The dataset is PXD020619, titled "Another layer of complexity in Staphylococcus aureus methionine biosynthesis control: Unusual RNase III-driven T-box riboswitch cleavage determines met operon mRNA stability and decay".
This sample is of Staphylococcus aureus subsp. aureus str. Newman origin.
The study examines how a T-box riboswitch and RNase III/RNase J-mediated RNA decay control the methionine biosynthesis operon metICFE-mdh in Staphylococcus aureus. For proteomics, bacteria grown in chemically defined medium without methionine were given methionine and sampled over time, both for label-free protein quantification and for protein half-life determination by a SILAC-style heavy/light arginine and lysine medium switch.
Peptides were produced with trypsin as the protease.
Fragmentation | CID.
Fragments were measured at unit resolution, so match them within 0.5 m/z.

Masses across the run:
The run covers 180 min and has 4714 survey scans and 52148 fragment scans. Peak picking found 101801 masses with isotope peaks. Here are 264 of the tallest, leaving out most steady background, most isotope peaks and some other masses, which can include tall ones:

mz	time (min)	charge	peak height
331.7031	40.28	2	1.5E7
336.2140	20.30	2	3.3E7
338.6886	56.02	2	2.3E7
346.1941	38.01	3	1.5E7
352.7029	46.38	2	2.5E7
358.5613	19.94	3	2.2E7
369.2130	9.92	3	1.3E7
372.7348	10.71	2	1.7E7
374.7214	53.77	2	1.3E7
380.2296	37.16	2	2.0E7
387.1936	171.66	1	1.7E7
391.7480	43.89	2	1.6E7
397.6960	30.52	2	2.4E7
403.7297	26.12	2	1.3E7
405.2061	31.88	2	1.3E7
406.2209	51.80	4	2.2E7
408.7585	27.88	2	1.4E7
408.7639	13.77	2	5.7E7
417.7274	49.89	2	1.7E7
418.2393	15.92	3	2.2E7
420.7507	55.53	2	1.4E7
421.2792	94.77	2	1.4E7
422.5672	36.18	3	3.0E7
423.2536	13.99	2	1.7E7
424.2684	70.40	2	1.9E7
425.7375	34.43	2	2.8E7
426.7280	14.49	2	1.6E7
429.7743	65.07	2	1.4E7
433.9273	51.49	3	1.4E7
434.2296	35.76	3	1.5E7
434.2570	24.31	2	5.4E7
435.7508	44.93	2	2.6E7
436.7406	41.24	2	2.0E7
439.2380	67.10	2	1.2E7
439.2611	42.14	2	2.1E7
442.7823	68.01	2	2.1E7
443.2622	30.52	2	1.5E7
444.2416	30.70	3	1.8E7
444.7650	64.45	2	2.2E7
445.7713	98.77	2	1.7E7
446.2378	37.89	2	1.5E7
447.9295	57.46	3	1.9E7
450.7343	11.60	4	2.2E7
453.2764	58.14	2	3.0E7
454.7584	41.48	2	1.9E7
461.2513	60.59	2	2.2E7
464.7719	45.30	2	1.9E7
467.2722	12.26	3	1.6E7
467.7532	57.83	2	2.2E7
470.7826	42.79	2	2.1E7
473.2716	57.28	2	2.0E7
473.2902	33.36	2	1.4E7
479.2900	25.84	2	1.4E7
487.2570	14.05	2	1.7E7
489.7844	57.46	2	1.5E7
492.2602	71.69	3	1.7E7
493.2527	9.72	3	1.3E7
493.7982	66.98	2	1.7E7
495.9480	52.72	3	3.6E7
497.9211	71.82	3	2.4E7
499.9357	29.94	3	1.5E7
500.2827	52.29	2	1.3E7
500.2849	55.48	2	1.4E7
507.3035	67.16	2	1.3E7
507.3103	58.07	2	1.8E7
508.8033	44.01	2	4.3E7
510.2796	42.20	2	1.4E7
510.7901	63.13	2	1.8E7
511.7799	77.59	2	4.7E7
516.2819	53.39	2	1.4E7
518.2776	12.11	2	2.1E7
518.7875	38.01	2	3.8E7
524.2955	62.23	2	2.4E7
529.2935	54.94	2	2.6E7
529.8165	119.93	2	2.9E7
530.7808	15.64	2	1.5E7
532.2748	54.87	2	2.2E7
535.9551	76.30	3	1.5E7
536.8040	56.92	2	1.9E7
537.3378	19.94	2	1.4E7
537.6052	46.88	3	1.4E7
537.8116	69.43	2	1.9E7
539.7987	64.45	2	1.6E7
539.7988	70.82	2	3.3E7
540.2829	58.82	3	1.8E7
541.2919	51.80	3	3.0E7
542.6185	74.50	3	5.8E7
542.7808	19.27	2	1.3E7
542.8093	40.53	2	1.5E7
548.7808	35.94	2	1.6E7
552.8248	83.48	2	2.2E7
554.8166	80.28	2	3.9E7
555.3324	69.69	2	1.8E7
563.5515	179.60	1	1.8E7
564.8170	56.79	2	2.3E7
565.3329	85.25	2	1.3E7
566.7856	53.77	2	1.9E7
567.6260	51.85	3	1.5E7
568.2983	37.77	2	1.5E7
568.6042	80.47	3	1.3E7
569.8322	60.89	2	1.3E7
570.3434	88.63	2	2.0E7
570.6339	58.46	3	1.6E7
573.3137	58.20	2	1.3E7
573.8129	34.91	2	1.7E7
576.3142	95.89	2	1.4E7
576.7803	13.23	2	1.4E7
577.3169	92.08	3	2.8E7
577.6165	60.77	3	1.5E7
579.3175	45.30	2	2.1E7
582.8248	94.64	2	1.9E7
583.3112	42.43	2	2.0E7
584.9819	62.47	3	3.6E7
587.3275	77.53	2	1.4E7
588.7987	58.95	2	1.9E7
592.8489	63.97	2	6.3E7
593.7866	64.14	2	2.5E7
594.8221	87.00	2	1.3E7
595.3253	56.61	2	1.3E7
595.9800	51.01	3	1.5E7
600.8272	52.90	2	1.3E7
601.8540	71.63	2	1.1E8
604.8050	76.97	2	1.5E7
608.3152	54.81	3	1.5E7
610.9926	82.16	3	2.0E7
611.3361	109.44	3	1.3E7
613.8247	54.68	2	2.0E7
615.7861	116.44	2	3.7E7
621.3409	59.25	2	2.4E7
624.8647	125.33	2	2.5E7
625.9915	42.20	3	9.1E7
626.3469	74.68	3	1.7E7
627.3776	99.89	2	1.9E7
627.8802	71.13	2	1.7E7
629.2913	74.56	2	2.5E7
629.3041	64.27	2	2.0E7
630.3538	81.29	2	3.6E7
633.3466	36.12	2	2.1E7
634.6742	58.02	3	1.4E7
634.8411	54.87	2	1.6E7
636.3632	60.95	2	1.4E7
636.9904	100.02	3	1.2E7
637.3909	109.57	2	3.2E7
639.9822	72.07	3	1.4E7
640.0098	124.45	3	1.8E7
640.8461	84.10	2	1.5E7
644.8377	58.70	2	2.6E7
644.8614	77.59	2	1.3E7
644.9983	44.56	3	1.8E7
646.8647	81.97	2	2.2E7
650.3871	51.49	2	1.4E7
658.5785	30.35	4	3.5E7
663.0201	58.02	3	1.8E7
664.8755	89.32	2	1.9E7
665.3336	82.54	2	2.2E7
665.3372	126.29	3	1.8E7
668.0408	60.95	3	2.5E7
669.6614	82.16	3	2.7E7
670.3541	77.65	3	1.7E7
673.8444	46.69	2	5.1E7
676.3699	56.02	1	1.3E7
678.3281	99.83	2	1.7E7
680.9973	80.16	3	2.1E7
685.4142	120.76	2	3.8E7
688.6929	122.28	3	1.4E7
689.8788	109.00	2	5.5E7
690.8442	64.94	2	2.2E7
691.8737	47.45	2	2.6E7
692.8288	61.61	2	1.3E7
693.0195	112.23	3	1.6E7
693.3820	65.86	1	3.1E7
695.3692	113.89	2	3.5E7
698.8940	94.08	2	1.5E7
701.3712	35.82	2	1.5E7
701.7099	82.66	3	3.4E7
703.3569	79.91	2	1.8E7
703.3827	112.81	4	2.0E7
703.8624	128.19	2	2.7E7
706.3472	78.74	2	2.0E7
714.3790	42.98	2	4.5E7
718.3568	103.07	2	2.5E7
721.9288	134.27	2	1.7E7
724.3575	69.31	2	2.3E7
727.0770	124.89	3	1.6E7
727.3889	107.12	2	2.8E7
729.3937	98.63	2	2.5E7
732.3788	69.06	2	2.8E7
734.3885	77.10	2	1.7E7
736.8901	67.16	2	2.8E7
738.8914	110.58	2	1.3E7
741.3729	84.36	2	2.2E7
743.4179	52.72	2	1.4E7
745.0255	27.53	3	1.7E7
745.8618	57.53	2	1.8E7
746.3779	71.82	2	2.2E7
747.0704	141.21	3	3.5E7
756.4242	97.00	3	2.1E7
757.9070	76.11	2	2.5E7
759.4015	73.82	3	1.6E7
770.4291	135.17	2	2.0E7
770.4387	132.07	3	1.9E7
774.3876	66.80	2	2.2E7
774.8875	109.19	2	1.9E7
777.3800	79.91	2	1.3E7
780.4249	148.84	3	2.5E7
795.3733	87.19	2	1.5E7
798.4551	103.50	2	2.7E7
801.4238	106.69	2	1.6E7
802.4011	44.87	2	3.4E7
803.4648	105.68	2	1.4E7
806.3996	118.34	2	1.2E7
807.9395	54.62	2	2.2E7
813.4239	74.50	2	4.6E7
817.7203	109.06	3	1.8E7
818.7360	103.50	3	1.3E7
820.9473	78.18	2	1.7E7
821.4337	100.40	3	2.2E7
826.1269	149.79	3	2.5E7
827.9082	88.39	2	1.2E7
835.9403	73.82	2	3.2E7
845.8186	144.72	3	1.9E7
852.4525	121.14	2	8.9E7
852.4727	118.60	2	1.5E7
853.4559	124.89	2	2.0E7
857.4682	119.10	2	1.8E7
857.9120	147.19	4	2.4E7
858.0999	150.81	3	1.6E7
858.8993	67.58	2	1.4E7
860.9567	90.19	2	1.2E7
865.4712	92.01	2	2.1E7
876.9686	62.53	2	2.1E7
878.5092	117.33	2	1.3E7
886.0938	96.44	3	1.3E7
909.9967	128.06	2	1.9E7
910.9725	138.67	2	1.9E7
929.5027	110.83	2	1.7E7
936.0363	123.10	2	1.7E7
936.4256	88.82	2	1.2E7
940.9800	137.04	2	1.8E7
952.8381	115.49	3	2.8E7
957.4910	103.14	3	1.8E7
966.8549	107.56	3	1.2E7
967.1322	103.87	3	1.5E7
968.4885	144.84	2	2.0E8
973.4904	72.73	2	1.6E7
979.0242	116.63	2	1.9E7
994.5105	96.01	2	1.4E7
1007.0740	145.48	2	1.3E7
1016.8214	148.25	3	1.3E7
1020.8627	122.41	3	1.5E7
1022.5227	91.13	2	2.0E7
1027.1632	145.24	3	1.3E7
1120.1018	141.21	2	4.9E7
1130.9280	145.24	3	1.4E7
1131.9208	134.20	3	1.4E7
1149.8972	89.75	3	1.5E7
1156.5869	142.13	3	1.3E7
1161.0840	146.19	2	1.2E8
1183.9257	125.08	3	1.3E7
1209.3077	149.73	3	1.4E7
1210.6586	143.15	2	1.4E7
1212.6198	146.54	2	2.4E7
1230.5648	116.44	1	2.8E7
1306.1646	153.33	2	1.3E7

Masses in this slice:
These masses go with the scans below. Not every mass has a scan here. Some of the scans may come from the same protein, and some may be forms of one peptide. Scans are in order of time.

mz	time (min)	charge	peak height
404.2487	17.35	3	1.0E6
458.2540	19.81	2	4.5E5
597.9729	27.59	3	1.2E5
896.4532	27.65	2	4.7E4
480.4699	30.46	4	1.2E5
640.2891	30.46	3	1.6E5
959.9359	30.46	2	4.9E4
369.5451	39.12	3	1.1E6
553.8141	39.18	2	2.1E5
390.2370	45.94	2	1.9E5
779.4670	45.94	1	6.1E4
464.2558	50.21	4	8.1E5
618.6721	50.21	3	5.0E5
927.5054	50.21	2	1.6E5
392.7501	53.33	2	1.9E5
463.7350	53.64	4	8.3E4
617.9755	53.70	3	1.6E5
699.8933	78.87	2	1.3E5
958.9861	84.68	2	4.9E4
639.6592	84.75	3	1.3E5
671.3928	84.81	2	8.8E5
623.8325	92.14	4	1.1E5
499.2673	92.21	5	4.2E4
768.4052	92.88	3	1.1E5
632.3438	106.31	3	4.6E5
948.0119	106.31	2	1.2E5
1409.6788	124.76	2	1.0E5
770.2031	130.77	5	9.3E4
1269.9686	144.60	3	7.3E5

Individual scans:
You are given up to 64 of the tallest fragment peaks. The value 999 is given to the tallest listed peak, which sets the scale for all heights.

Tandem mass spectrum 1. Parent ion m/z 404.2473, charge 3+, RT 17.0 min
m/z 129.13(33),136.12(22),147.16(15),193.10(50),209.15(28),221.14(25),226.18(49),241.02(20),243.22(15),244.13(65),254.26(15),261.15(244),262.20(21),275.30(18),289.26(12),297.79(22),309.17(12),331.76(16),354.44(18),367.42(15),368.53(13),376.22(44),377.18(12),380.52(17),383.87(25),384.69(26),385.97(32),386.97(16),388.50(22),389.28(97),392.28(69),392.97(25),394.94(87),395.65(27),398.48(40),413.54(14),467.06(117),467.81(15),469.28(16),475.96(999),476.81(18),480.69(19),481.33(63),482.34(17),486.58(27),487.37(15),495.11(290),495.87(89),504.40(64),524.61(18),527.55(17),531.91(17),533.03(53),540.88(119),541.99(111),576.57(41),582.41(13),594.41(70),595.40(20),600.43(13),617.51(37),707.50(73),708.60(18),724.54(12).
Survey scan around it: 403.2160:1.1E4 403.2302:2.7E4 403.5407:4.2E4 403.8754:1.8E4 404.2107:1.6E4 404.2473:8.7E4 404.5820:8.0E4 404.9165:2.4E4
Annotated peaks: b8^2 at 475.96, y2 at 261.15, b8-H2O^2 at 467.06, b6 at 707.50, b5 at 594.41, y4 at 504.40, b4 at 481.33, b9^2 at 533.03, a2 at 226.18, y3 at 376.22, y5 at 617.51, b5^2 at 297.79, b5 isotope at 595.40, b6 isotope at 708.60, b4 isotope at 482.34, y3 isotope at 377.18
Match: RPINLLKDNK
Probability: 99%
Lower-ranked matches: none in contention

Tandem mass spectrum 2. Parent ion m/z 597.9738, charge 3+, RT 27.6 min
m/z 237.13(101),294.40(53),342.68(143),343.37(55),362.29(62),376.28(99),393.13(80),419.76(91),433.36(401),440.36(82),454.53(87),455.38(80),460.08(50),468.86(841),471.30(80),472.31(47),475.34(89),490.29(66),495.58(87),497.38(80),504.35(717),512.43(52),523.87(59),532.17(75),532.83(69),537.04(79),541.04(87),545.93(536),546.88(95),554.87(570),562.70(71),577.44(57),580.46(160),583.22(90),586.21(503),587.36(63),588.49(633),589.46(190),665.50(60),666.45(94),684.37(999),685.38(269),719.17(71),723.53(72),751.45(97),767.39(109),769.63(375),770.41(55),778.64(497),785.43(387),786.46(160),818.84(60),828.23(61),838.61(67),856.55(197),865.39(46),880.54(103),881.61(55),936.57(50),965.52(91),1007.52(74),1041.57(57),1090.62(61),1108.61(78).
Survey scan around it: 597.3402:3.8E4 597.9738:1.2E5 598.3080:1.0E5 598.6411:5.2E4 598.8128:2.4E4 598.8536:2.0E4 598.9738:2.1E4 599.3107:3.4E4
Annotated peaks: y5 at 684.37, b8^2 at 468.86, b9^2 at 504.35, b5 at 588.49, b10^2 at 554.87, b10-H2O^2 at 545.93, y13^2 at 778.64, b7^2 at 433.36, y6 at 785.43, y5 isotope at 685.38, y7 at 856.55, b5 isotope at 589.46, y6 isotope at 786.46, y5^2 at 342.68, y6-H2O at 767.39, b2 at 237.13, b6^2 at 376.28, b6 at 751.45, y5-H2O at 666.45, y7-H2O^2 at 419.76, b4 at 475.34, y3 at 440.36, b10 at 1108.61, b9 at 1007.52, y14^2 at 828.23, b10-H2O at 1090.62, y9 at 1041.57, y9-H2O^2 at 512.43, b8 at 936.57, b7 at 865.39
Match: HVTHLYNAATPFQHR
Probability: 99%
Lower-ranked matches: none in contention

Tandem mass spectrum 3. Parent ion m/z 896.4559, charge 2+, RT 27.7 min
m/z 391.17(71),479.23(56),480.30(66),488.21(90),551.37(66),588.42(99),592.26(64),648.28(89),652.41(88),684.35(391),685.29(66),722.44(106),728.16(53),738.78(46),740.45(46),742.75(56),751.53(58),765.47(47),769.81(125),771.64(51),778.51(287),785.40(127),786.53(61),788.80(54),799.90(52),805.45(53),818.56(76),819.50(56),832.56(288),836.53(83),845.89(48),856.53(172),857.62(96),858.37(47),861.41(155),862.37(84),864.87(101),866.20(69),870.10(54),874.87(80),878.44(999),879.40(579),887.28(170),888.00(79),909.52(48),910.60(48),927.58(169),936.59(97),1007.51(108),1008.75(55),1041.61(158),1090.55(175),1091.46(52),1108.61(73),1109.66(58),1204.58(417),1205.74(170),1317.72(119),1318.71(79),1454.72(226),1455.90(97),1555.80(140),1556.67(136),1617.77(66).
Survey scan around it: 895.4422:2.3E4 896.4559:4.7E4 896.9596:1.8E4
Same neutral mass as scan 2, in a different charge state and at about the same time. The peaks in common include scan 2's b8, b9, b10, y5, y6, y7, y9 and y13^2.
Annotated peaks: y10 at 1204.58, y5 at 684.35, y13^2 at 778.51, y12 at 1454.72, b10-H2O at 1090.55, y7 at 856.53, parent-H2O^2 at 887.28, y8 at 927.58, y9 at 1041.61, y13 at 1555.80, y13 isotope at 1556.67, y6 at 785.40, y11 at 1317.72, b9 at 1007.51, b5 at 588.42, y12 isotope at 1455.90, b8 at 936.59, y7 isotope at 857.62, y11 isotope at 1318.71, b10 at 1108.61, b14 at 1617.77, y5 isotope at 685.29, y6 isotope at 786.53, b6 at 751.53, b10 isotope at 1109.66, y12^2 at 728.16, b10-H2O isotope at 1091.46, y8-H2O at 909.52
Match: HVTHLYNAATPFQHR
Probability: 99%
Lower-ranked matches: none in contention

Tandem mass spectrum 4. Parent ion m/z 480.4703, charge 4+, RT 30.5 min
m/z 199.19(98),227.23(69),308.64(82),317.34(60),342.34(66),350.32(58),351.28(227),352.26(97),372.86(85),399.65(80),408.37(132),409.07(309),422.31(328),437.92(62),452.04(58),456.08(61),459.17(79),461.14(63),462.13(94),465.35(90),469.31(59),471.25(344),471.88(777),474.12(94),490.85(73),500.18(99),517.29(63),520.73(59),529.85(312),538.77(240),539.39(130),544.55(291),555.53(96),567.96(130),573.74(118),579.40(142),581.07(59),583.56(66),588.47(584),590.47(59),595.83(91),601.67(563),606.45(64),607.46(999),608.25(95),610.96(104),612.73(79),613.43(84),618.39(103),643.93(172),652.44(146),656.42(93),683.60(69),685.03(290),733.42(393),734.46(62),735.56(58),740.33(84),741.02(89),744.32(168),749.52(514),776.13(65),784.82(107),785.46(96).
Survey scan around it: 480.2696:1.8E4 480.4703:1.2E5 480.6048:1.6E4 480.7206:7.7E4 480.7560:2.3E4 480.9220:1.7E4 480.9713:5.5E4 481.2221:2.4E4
Annotated peaks: y16^3 at 607.46, y11^2 at 588.47, b13^2 at 749.52, y4 at 422.31, b12^2 at 685.03, y10^2 at 538.77, y3 at 351.28, b6 at 744.32, y12^2 at 652.44, b14^2 at 784.82, b13^3 at 500.18, b9^2 at 555.53, b11^2 at 656.42, b6^2 at 372.86, b5^2 at 308.64
Match: VTHYDQVEHSDGEAFGK
Probability: 99%
Lower-ranked matches: none in contention

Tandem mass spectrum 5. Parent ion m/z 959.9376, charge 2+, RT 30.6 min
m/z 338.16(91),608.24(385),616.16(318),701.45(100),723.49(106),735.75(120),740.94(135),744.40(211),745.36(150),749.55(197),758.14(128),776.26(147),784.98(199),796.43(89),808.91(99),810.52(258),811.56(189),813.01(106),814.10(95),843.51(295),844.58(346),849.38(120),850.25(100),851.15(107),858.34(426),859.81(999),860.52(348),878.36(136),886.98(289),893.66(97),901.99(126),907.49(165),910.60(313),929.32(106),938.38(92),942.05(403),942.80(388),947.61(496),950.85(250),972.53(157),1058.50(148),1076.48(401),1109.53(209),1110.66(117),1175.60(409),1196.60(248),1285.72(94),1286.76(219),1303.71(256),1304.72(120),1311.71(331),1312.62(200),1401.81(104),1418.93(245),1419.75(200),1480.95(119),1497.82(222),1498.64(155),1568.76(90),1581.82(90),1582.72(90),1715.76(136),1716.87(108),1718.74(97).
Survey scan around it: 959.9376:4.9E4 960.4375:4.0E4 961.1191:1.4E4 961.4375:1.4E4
The same neutral mass as scan 4, in a different charge state and at about the same time. The peaks in common include scan 4's b6, b13^2 and b14^2.
Annotated peaks: y15^2 at 859.81, y9 at 947.61, b15^2 at 858.34, y11 at 1175.60, y10 at 1076.48, y6 at 608.24, b11 at 1311.71, b5 at 616.16, y16^2 at 910.60, b7 at 843.51, b16^2 at 886.98, y8 at 810.52, y12 at 1303.71, parent-H2O^2 at 950.85, b10 at 1196.60, y13 at 1418.93, b13 at 1497.82, b6 at 744.40, b9 at 1109.53, b11 isotope at 1312.62, y13 isotope at 1419.75, b14^2 at 784.98, b13^2 at 749.55, b8 at 972.53, b13 isotope at 1498.64, y10-H2O at 1058.50, b15 at 1715.76, y12 isotope at 1304.72, b9 isotope at 1110.66, b15 isotope at 1716.87, y7 at 723.49, y15 at 1718.74, y12-H2O at 1285.72, b3 at 338.16, y14 at 1581.82, b14 at 1568.76, y14 isotope at 1582.72
Match: VTHYDQVEHSDGEAFGK
Probability: 90%
Lower-ranked matches: none in contention

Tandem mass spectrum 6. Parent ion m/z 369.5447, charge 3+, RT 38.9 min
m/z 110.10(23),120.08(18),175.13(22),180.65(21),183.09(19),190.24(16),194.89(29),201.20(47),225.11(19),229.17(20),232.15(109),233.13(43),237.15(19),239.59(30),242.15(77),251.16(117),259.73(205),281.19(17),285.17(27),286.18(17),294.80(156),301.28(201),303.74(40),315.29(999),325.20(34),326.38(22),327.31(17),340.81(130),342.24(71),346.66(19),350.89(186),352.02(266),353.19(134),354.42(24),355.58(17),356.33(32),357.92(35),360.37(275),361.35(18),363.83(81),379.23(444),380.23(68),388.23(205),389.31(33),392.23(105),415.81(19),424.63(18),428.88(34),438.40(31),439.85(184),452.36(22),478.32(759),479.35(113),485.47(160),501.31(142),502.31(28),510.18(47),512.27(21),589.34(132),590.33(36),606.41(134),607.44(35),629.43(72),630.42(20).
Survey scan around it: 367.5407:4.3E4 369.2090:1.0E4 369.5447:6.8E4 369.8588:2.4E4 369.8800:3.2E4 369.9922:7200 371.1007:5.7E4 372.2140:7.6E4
Annotated peaks: b5^2 at 315.29, y4 at 478.32, y3 at 379.23, y6^2 at 360.37, b3 at 388.23, y8^2 at 485.47, b4 at 501.31, y5 at 606.41, y5-NH3 at 589.34, b2 or b4^2 at 251.16, y4 isotope at 479.35, y2 at 232.15, parent-H2O^3 at 363.83, b5 at 629.43, y3 isotope at 380.23, y5^2 at 303.74, y5-NH3 isotope at 590.33, y5 isotope at 607.44, y7^2 at 428.88, b3 isotope at 389.31, b7^2 at 438.40, b4 isotope at 502.31, y1 at 175.13, b5 isotope at 630.42
Match: HIHLQVFGR
Probability: 99%
Lower-ranked matches: none in contention

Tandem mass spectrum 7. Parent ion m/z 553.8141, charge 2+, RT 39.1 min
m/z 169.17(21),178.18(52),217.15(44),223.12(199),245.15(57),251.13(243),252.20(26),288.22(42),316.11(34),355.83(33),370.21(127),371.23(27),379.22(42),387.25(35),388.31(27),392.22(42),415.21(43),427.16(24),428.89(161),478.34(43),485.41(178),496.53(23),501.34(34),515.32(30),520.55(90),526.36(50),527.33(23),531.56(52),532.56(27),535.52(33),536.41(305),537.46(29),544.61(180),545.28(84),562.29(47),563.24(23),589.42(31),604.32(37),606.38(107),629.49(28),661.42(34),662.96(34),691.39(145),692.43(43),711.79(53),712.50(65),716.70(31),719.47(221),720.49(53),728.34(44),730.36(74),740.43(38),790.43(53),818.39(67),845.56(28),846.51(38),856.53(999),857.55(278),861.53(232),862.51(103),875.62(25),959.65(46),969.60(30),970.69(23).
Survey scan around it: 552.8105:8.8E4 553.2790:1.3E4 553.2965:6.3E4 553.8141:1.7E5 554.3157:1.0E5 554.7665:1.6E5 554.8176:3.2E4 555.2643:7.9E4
Same neutral mass as scan 6, at another charge and at about the same time. Recurring here: scan 6's b4, b5, y3, y4, y5, y7^2 and y8^2.
Annotated peaks: y7 at 856.53, b2 at 251.13, y6 at 719.47, a2 at 223.12, parent-H2O^2 at 544.61, y8^2 at 485.41, y7^2 at 428.89, b3-H2O at 370.21, y5 at 606.38, y6 isotope at 720.49, b6 at 728.34, y4 at 478.34, y3 at 379.22, b4 at 501.34, y5-NH3 at 589.42, y8 at 969.60, b5 at 629.49, b3-H2O isotope at 371.23, b7 at 875.62, y8 isotope at 970.69
Match: HIHLQVFGR
Probability: 99%
Lower-ranked matches: none in contention

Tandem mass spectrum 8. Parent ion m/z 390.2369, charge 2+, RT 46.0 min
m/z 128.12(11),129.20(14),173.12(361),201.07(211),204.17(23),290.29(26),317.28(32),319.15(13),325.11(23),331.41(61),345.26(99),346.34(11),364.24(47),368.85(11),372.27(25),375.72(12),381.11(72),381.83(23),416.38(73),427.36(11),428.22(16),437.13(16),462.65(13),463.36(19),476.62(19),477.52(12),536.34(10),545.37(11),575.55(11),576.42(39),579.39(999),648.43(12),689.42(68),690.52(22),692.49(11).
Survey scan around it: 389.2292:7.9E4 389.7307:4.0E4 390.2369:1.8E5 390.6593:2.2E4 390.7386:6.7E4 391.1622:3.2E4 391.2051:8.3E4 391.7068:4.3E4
Annotated peaks: y5 at 579.39, a2 at 173.12, b2 at 201.07, y4 at 416.38, b3 at 364.24, b5 at 576.42, y3 at 317.28, y5^2 at 290.29, y2 at 204.17
Match: SLYVIGK
Probability: 99%
Lower-ranked matches: none in contention

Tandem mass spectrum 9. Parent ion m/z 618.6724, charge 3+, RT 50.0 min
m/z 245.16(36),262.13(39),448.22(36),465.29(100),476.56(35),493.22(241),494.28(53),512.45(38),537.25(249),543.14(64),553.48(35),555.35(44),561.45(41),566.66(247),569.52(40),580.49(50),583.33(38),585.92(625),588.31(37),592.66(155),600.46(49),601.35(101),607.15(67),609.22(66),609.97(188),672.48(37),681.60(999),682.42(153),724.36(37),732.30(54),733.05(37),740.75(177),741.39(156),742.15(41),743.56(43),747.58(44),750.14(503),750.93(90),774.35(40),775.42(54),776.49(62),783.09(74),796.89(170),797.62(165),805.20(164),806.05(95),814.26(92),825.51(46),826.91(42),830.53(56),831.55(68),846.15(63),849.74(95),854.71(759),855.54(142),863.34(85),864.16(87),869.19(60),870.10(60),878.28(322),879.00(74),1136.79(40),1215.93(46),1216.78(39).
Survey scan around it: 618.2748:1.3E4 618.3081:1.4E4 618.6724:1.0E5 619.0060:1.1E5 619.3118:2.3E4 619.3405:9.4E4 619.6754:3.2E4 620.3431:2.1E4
Annotated peaks: y11^2 at 681.60, b15^2 at 854.71, y15^3 at 585.92, y12^2 at 750.14, y15^2 at 878.28, y14^3 at 566.66, b5 at 493.22, b13^2 at 740.75, b14^2 at 796.89, y13-H2O^2 at 805.20, y12-NH3^2 or y12-H2O^2 at 741.39, y5-H2O at 601.35, a5 at 465.29, y14^2 at 849.74, y13^2 at 814.26, b8-H2O at 863.34, y6 at 775.42, b5 isotope at 494.28, y9 at 1136.79, y2 at 262.13, y2-NH3 at 245.16
Match: VGAQHPQYVVRPFIDK
Probability: 99%
Lower-ranked matches: none in contention

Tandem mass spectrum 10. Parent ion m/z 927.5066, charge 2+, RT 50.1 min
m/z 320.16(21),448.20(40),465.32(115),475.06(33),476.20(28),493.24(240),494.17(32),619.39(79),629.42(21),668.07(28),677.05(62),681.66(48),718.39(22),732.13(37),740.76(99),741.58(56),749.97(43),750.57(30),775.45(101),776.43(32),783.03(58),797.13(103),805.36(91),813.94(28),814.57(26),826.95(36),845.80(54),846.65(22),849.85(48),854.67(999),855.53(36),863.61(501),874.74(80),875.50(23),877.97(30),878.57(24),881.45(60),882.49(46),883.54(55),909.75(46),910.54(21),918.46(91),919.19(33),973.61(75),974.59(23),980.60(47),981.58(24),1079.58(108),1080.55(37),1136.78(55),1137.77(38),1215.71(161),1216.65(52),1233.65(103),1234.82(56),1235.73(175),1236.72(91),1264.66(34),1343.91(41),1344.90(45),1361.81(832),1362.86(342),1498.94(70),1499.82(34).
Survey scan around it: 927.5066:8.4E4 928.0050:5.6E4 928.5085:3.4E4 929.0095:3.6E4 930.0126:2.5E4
Same neutral mass as scan 9, in a different charge state and at about the same time. The peaks in common include scan 9's b5, b14^2, b15^2, y6, y9, y12^2, y13^2 and y15^2.
Annotated peaks: b15^2 at 854.67, y11 at 1361.81, y11 isotope at 1362.86, b5 at 493.24, b11 at 1235.73, a5 at 465.32, b10 at 1079.58, b14^2 at 797.13, y6 at 775.45, b13^2 or y12-H2O^2 at 740.76, b11 isotope at 1236.72, parent-H2O^2 at 918.46, y5 at 619.39, y8 at 973.61, y12 at 1498.94, b8 at 881.45, y9 at 1136.78, b9 at 980.60, y12^2 at 749.97, y9 isotope at 1137.77, b10 isotope at 1080.55, y12 isotope at 1499.82, y10 at 1264.66, y6 isotope at 776.43, b5 isotope at 494.17, y15^2 at 877.97, y13^2 at 813.94, b9 isotope at 981.58, y8 isotope at 974.59, b7 at 718.39
Match: VGAQHPQYVVRPFIDK
Probability: 99%
Lower-ranked matches: none in contention

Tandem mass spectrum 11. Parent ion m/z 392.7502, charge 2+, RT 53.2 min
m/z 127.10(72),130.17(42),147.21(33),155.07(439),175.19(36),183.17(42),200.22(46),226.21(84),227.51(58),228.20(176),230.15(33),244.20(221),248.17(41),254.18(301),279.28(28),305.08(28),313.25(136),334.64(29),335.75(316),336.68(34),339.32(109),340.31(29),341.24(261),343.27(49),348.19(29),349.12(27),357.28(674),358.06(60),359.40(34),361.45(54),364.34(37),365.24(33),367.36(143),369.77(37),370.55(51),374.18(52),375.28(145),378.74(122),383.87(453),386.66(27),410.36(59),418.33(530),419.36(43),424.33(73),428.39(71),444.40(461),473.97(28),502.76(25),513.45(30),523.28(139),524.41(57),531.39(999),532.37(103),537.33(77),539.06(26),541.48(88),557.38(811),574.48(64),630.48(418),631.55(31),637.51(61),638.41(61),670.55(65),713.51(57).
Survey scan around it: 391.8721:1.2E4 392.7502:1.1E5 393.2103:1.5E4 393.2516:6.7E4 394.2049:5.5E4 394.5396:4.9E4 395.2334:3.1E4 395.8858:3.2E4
Annotated peaks: y5 at 557.38, y3 at 357.28, y4 at 444.40, parent-H2O^2 at 383.87, y6^2 at 335.75, b4 at 341.24, y2 at 244.20, b3 at 228.20, b6-H2O at 523.28, a4 at 313.25, y3-H2O at 339.32, b6 at 541.48, y2-H2O at 226.21, b5 at 428.39, y6 at 670.55, b7 at 638.41, b5-H2O at 410.36, b6-H2O isotope at 524.41, a3 at 200.22, y1 at 147.21
Match: GGIISIPK
Probability: 99%
Lower-ranked matches: none in contention

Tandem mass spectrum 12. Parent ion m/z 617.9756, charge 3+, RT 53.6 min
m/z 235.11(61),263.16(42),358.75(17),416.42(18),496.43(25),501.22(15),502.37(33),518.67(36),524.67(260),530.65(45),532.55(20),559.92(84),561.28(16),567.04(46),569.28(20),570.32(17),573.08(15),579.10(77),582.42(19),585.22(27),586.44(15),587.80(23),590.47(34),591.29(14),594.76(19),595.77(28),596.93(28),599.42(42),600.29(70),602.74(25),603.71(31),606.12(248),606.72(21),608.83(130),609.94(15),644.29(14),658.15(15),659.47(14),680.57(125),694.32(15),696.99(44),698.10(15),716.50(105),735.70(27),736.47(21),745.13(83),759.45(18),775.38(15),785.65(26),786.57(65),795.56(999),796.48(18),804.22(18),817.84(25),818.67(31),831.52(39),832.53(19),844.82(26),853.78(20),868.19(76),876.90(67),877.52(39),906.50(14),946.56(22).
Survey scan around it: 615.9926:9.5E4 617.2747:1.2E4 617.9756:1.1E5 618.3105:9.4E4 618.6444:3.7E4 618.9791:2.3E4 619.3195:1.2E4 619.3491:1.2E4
Annotated peaks: y14^2 at 795.56, y14-H2O^3 at 524.67, y12^2 at 680.57, y6 at 716.50, b10-H2O^2 at 559.92, y13^2 at 745.13, y15^2 at 876.90, a2 at 235.11, b2 at 263.16, y7 at 831.52, y4 at 496.43, y8 at 946.56, y7 isotope at 832.53
Match: VYTEDGKIDN[Deamidated]GYIHVK
Probability: 99%
Lower-ranked matches: none in contention

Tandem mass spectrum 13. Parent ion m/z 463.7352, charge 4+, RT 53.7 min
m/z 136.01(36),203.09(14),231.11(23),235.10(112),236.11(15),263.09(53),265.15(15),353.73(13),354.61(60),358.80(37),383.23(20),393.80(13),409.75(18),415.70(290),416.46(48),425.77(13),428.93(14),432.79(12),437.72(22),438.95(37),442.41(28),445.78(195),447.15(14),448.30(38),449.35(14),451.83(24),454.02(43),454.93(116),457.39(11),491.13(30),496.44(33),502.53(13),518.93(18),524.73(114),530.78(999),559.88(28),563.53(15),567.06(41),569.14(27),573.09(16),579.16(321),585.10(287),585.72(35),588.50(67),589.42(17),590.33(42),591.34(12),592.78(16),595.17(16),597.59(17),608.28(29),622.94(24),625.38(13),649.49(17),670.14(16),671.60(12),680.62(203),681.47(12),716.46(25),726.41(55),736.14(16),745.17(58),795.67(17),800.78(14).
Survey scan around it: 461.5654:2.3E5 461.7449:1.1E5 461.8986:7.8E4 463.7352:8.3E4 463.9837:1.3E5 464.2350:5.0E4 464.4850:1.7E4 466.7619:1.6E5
The same neutral mass as scan 12, at another charge and at about the same time. Shared peaks include that scan's b2, y4, y6 and y12^2.
Annotated peaks: y15-H2O^3 at 579.16, y11^3 at 415.70, y15^3 at 585.10, y12^2 at 680.62, y14-H2O^3 at 524.73, a2 at 235.10, b2 at 263.09, b5-H2O at 590.33, y6^2 at 358.80, imm(Y) at 136.01, y4 at 496.44, b5 at 608.28, y6 at 716.46, y11^2 at 622.94, y3 at 383.23, b5-H2O isotope at 591.34
Match: VYTEDGKIDN[Deamidated]GYIHVK
Probability: 80%
Lower-ranked matches: none in contention

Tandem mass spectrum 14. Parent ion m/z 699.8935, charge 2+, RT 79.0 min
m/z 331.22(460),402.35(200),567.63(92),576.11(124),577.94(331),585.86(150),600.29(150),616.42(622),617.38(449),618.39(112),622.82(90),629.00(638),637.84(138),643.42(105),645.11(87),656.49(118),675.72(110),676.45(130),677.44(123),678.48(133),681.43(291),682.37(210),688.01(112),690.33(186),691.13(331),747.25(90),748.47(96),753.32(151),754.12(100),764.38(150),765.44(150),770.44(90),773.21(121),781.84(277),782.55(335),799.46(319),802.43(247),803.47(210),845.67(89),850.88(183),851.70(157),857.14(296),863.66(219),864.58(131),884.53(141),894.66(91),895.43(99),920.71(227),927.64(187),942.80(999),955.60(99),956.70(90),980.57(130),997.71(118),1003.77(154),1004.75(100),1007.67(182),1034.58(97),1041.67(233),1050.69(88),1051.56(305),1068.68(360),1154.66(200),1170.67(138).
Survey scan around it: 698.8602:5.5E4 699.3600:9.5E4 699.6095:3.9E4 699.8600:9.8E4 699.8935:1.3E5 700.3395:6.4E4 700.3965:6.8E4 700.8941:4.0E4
Annotated peaks: y3 at 331.22, b10 at 1068.68, y11^2 at 577.94, parent-H2O^2 at 691.13, y8 at 799.46, y10 at 1041.67, y11 at 1154.66, y4 at 402.35, y9 at 927.64, b5 at 600.29, b8 at 884.53, b9-NH3 at 980.57, b9 at 997.71, y12^2 at 643.42, b7 at 770.44, b10-H2O at 1050.69
Match: LMLNQGINLAPSK
Probability: 99%
Lower-ranked matches: none in contention

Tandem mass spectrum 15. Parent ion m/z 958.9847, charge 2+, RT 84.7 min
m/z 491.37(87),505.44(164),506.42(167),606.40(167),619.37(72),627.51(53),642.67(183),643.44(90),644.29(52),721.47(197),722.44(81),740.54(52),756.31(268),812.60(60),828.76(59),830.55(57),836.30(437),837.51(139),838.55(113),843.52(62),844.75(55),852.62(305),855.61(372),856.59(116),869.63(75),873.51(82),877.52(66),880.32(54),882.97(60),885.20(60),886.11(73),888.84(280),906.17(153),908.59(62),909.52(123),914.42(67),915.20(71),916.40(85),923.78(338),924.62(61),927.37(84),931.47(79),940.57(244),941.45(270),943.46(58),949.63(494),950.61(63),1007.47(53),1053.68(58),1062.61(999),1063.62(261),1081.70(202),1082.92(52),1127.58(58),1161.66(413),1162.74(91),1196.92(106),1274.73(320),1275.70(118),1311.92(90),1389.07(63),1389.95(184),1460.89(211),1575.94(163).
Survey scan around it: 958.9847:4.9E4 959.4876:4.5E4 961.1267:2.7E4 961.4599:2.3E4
Annotated peaks: y9 at 1062.61, y8 at 949.63, y7 at 836.30, y10 at 1161.66, b8 at 855.61, y11 at 1274.73, y15^2 at 852.62, b7 at 756.31, y13 at 1460.89, b10 at 1081.70, y6 at 721.47, y12 at 1389.95, y5 at 606.40, y14 at 1575.94, y16^2 at 909.52, y11 isotope at 1275.70, b8 isotope at 856.59, b11 at 1196.92, y10 isotope at 1162.74, b12 at 1311.92, y4 at 491.37, y6 isotope at 722.44, y8-H2O at 931.47, a10 at 1053.68
Match: VNKDADLVILDDDMNVK
Probability: 99%
Lower-ranked matches: none in contention

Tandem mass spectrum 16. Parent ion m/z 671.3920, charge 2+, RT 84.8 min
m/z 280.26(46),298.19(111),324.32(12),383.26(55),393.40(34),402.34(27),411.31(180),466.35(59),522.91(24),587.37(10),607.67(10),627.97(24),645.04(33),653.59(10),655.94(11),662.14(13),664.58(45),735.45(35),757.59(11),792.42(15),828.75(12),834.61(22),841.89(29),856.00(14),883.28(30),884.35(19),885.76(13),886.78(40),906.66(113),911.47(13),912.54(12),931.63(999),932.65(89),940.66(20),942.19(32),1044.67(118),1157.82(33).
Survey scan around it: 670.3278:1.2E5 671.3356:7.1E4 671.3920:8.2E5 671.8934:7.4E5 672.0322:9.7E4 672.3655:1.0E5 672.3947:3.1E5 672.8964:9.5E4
Annotated peaks: y9 at 931.63, b4 at 411.31, y10 at 1044.67, b3 at 298.19, y9 isotope at 932.65, y9^2 at 466.35, a4 at 383.26, b3-H2O at 280.26, y6 at 664.58, y7 at 735.45, b4-H2O at 393.40, y11 at 1157.82, y4 at 402.34, y10^2 at 522.91, y12^2 at 627.97, y8 at 834.61, b9 at 940.66
Match: SPILPVAYVGPTK
Probability: 99%
Lower-ranked matches: none in contention

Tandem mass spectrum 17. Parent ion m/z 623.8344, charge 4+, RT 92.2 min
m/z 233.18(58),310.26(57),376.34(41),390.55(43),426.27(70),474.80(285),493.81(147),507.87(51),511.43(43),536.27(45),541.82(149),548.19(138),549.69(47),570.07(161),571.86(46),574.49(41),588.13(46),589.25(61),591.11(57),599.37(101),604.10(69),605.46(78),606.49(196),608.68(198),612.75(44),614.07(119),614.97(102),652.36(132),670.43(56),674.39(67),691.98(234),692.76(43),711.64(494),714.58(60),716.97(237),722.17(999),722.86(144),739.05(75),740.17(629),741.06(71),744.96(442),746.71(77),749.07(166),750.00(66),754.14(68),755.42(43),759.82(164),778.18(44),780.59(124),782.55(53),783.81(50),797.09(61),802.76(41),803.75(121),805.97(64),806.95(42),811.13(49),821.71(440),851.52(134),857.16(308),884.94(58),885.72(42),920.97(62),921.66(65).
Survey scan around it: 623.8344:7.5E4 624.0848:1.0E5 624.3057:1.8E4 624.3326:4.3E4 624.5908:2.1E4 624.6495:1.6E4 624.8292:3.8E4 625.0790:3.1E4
Annotated peaks: y14^2 at 740.17, y13^2 at 711.64, y20^3 at 744.96, y15^2 at 821.71, y16^2 at 857.16, y13^3 at 474.80, y11^2 at 606.49, y14^3 at 493.81, y15^3 at 548.19, b7 at 851.52, b5 at 652.36, b6 at 780.59, y7 at 803.75, y6-H2O at 714.58, b3 at 376.34
Match: FIDYLQAYGPIITGHAHPHITK
Probability: 99%
Lower-ranked matches: none in contention

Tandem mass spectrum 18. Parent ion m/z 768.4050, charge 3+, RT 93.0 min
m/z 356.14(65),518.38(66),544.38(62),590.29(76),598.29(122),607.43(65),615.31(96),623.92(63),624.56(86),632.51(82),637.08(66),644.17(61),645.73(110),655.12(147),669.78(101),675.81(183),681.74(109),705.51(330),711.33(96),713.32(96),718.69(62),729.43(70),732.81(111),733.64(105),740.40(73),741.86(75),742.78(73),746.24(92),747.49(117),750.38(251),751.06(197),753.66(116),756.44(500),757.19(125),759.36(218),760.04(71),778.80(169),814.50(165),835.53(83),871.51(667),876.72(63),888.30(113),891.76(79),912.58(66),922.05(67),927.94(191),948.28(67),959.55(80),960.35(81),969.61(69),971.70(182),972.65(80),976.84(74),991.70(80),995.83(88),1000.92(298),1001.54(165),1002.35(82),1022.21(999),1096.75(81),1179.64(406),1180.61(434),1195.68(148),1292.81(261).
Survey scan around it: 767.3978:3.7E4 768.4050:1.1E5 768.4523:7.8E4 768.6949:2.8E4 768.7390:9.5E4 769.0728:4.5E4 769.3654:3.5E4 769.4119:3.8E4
Annotated peaks: y19^2 at 1022.21, y16^2 at 871.51, y13^2 at 705.51, y17^2 at 927.94, y18^2 at 971.70, y14^2 at 778.80, y15^2 at 814.50, b7 at 747.49, b12^2 or y19^3 at 681.74, b13^2 at 746.24, b9 at 991.70, b7-H2O at 729.43, y11^2 at 607.43, b5-H2O at 544.38
Match: FLTSLNAFPVDRENPGPSTLK
Probability: 99%
Lower-ranked matches: none in contention

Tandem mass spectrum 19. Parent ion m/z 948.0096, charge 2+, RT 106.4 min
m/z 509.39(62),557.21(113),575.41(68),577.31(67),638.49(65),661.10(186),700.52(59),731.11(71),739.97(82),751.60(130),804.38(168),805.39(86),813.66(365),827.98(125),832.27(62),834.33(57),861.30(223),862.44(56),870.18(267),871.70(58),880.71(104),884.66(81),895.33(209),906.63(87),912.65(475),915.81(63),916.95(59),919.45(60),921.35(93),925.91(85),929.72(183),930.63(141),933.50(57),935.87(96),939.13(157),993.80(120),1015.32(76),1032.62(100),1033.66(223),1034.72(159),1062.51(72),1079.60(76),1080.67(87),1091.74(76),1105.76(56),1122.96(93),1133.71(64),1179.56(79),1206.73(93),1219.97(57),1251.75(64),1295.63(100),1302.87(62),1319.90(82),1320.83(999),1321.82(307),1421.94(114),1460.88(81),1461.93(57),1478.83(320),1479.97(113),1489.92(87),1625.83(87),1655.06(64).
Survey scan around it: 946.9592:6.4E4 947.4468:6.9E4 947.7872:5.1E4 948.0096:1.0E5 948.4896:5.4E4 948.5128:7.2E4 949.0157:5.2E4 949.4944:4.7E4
Annotated peaks: y11 at 1320.83, y14^2 at 813.66, y13 at 1478.83, y11 isotope at 1321.82, y15^2 at 870.18, y15-H2O^2 at 861.30, y11^2 at 661.10, parent-H2O^2 at 939.13, y6 at 751.60, y8 at 993.80, y12 at 1421.94, y13 isotope at 1479.97, y7 at 880.71, y9 at 1122.96, y10-NH3 at 1206.73, y14 at 1625.83, y13^2 at 739.97, b9-H2O at 884.66, y13-H2O at 1460.88, y13-H2O^2 at 731.11, b6 at 575.41, y5 at 638.49, y11-H2O at 1302.87, y4 at 509.39, y9-NH3 at 1105.76
Match: GVLFGTPTELEIEFSKK
Probability: 99%
Lower-ranked matches: none in contention

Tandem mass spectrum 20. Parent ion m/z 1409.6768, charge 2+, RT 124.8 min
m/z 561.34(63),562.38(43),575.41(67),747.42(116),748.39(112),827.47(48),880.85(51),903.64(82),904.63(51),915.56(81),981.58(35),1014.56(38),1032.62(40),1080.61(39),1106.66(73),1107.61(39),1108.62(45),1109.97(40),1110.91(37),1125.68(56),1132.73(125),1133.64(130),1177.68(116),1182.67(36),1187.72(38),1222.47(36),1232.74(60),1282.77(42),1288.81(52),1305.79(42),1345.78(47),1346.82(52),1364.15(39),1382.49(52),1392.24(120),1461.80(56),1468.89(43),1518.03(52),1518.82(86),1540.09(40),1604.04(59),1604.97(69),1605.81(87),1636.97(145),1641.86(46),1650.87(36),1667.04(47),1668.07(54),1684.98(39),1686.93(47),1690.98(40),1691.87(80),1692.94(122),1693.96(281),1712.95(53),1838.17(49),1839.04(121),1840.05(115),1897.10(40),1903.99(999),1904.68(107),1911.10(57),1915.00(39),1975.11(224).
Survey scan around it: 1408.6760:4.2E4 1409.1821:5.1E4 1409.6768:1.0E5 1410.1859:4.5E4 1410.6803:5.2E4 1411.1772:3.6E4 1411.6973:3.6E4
Annotated peaks: y19 at 1903.99, y17 at 1693.96, y20 at 1975.11, y16 at 1636.97, y12 at 1177.68, b8 at 915.56, y11 at 1106.66, y5 at 575.41, b10 at 1125.68, b16 at 1712.95, b7-NH3 at 827.47, y26^2 at 1345.78, b15 at 1641.86, b10-NH3 at 1108.62, y14 at 1468.89, y13 at 1305.79, y10-NH3 at 1032.62, a16 at 1684.98, b11 at 1182.67
Match: QDIMEQVAPLGPAYQAGTMAGNPLSMK
Probability: 90%
Lower-ranked matches: none in contention

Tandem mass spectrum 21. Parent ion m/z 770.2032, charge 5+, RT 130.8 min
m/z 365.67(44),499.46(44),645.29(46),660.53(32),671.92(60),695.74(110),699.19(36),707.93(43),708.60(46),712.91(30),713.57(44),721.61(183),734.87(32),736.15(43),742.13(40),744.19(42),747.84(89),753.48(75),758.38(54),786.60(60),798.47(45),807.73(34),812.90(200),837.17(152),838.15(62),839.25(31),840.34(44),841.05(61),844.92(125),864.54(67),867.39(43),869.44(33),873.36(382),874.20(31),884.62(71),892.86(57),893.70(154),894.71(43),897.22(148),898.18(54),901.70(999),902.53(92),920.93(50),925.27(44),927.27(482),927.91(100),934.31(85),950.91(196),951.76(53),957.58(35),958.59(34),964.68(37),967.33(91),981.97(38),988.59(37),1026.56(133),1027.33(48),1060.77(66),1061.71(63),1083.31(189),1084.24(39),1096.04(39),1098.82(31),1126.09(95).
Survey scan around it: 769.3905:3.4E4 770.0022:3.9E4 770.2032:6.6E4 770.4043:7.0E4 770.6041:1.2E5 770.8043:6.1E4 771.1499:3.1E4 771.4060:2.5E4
Annotated peaks: y23^3 at 927.27, y24^3 at 950.91, y28^3 at 1083.31, y15^2 at 893.70, y14^2 at 837.17, y26^3 at 1026.56, y16^2 at 967.33, b16^2 at 864.54, b8-NH3 at 867.39
Match: LMLNQGINLAPSKFEAWFLTTEHTEEDIKQTLK as its M+1 isotope
Probability: 75%
Lower-ranked matches: LMLNQGINLAPSKFEAWFLTTEHTEEDIKQ[Deamidated]TLK (10%)
A deamidated peptide is hard to tell from a heavier isotope of the unmodified one.

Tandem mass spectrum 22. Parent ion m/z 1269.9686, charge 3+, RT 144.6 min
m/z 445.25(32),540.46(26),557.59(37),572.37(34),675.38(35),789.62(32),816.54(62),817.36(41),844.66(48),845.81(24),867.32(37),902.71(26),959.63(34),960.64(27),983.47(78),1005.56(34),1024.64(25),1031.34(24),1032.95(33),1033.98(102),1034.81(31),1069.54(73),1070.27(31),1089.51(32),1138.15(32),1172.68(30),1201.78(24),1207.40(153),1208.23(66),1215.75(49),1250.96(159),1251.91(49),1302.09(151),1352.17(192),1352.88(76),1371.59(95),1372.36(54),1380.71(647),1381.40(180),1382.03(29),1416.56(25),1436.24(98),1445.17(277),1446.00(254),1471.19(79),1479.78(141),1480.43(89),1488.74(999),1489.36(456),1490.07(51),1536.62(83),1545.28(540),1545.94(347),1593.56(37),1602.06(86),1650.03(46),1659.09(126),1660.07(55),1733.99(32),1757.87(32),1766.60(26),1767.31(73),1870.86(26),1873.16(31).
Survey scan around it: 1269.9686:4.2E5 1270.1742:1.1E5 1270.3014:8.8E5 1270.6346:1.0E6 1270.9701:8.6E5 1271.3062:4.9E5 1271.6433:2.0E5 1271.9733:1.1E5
Annotated peaks: y27^2 at 1445.17, y25^2 at 1352.17, y23^2 at 1250.96, y22^2 or b11 at 1207.40, y19^2 at 1033.98, y26-H2O^2 or y26-NH3^2 at 1371.59, y8 at 844.66, y9 at 959.63, y4 at 445.25, y9 isotope at 960.64, y33^2 at 1766.60, y8 isotope at 845.81
Match: YLSENLLSEGTTSYLATTMTQSTDKIDNALTNIAK
Probability: 90%
Lower-ranked matches: none in contention

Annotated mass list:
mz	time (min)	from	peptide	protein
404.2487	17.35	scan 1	RPINLLKDNK	plsC
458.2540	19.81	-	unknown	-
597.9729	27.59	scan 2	HVTHLYNAATPFQHR	nagA
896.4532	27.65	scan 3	HVTHLYNAATPFQHR	nagA
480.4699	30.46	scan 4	VTHYDQVEHSDGEAFGK	hemL2
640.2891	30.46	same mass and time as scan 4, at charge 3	VTHYDQVEHSDGEAFGK	hemL2
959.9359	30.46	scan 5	VTHYDQVEHSDGEAFGK	hemL2
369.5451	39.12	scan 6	HIHLQVFGR	acyP
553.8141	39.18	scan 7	HIHLQVFGR	acyP
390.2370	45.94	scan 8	SLYVIGK	plsC
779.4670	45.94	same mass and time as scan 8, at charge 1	SLYVIGK	plsC
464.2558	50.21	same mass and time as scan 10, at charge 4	VGAQHPQYVVRPFIDK	nagA
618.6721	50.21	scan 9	VGAQHPQYVVRPFIDK	nagA
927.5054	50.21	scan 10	VGAQHPQYVVRPFIDK	nagA
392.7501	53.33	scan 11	GGIISIPK	Amino acid ABC transporter, permease protein (A0A0H3KIL8)
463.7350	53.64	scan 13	VYTEDGKIDN[Deamidated]GYIHVK (uncertain)	nagA, if the peptide is right
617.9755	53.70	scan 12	VYTEDGKIDN[Deamidated]GYIHVK	nagA
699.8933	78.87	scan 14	LMLNQGINLAPSK	hemL2
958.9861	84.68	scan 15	VNKDADLVILDDDMNVK	nagA
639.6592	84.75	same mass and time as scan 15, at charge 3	VNKDADLVILDDDMNVK	nagA
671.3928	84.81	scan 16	SPILPVAYVGPTK	plsC
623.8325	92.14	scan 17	FIDYLQAYGPIITGHAHPHITK	hemL2
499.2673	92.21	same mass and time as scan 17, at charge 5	FIDYLQAYGPIITGHAHPHITK	hemL2
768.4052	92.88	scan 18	FLTSLNAFPVDRENPGPSTLK	plsC
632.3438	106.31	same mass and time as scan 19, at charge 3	GVLFGTPTELEIEFSKK	hemL2
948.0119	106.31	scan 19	GVLFGTPTELEIEFSKK	hemL2
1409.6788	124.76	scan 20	QDIMEQVAPLGPAYQAGTMAGNPLSMK	hemL2
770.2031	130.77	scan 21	LMLNQGINLAPSKFEAWFLTTEHTEEDIKQTLK as its M+1 isotope (uncertain)	hemL2
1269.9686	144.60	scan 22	YLSENLLSEGTTSYLATTMTQSTDKIDNALTNIAK	nagA

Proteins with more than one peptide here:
- Scans 1, 8, 16 and 18: 4 peptides of 1-acyl-sn-glycerol-3-phosphate acyltransferase (plsC, A0A0H3K8S4). These scans cover residues 19-25, 75-105 and 136-148 of its 205 residues.
- Scans 2, 3, 9, 10, 12, 15 and 22: 5 peptides of N-acetylglucosamine-6-phosphate deacetylase (nagA, A0A0H3K7G5). These scans cover residues 11-26, 87-121, 149-164, 223-237 and 365-381 of its 393 residues. Scan 13 may belong here too.
- Scans 4, 5, 14, 17, 19, 20 and 21: 6 peptides of Glutamate-1-semialdehyde 2,1-aminomutase 2 (hemL2, A6QI46). These scans cover residues 55-76, 85-101, 283-309, 367-383 and 387-419 of its 429 residues.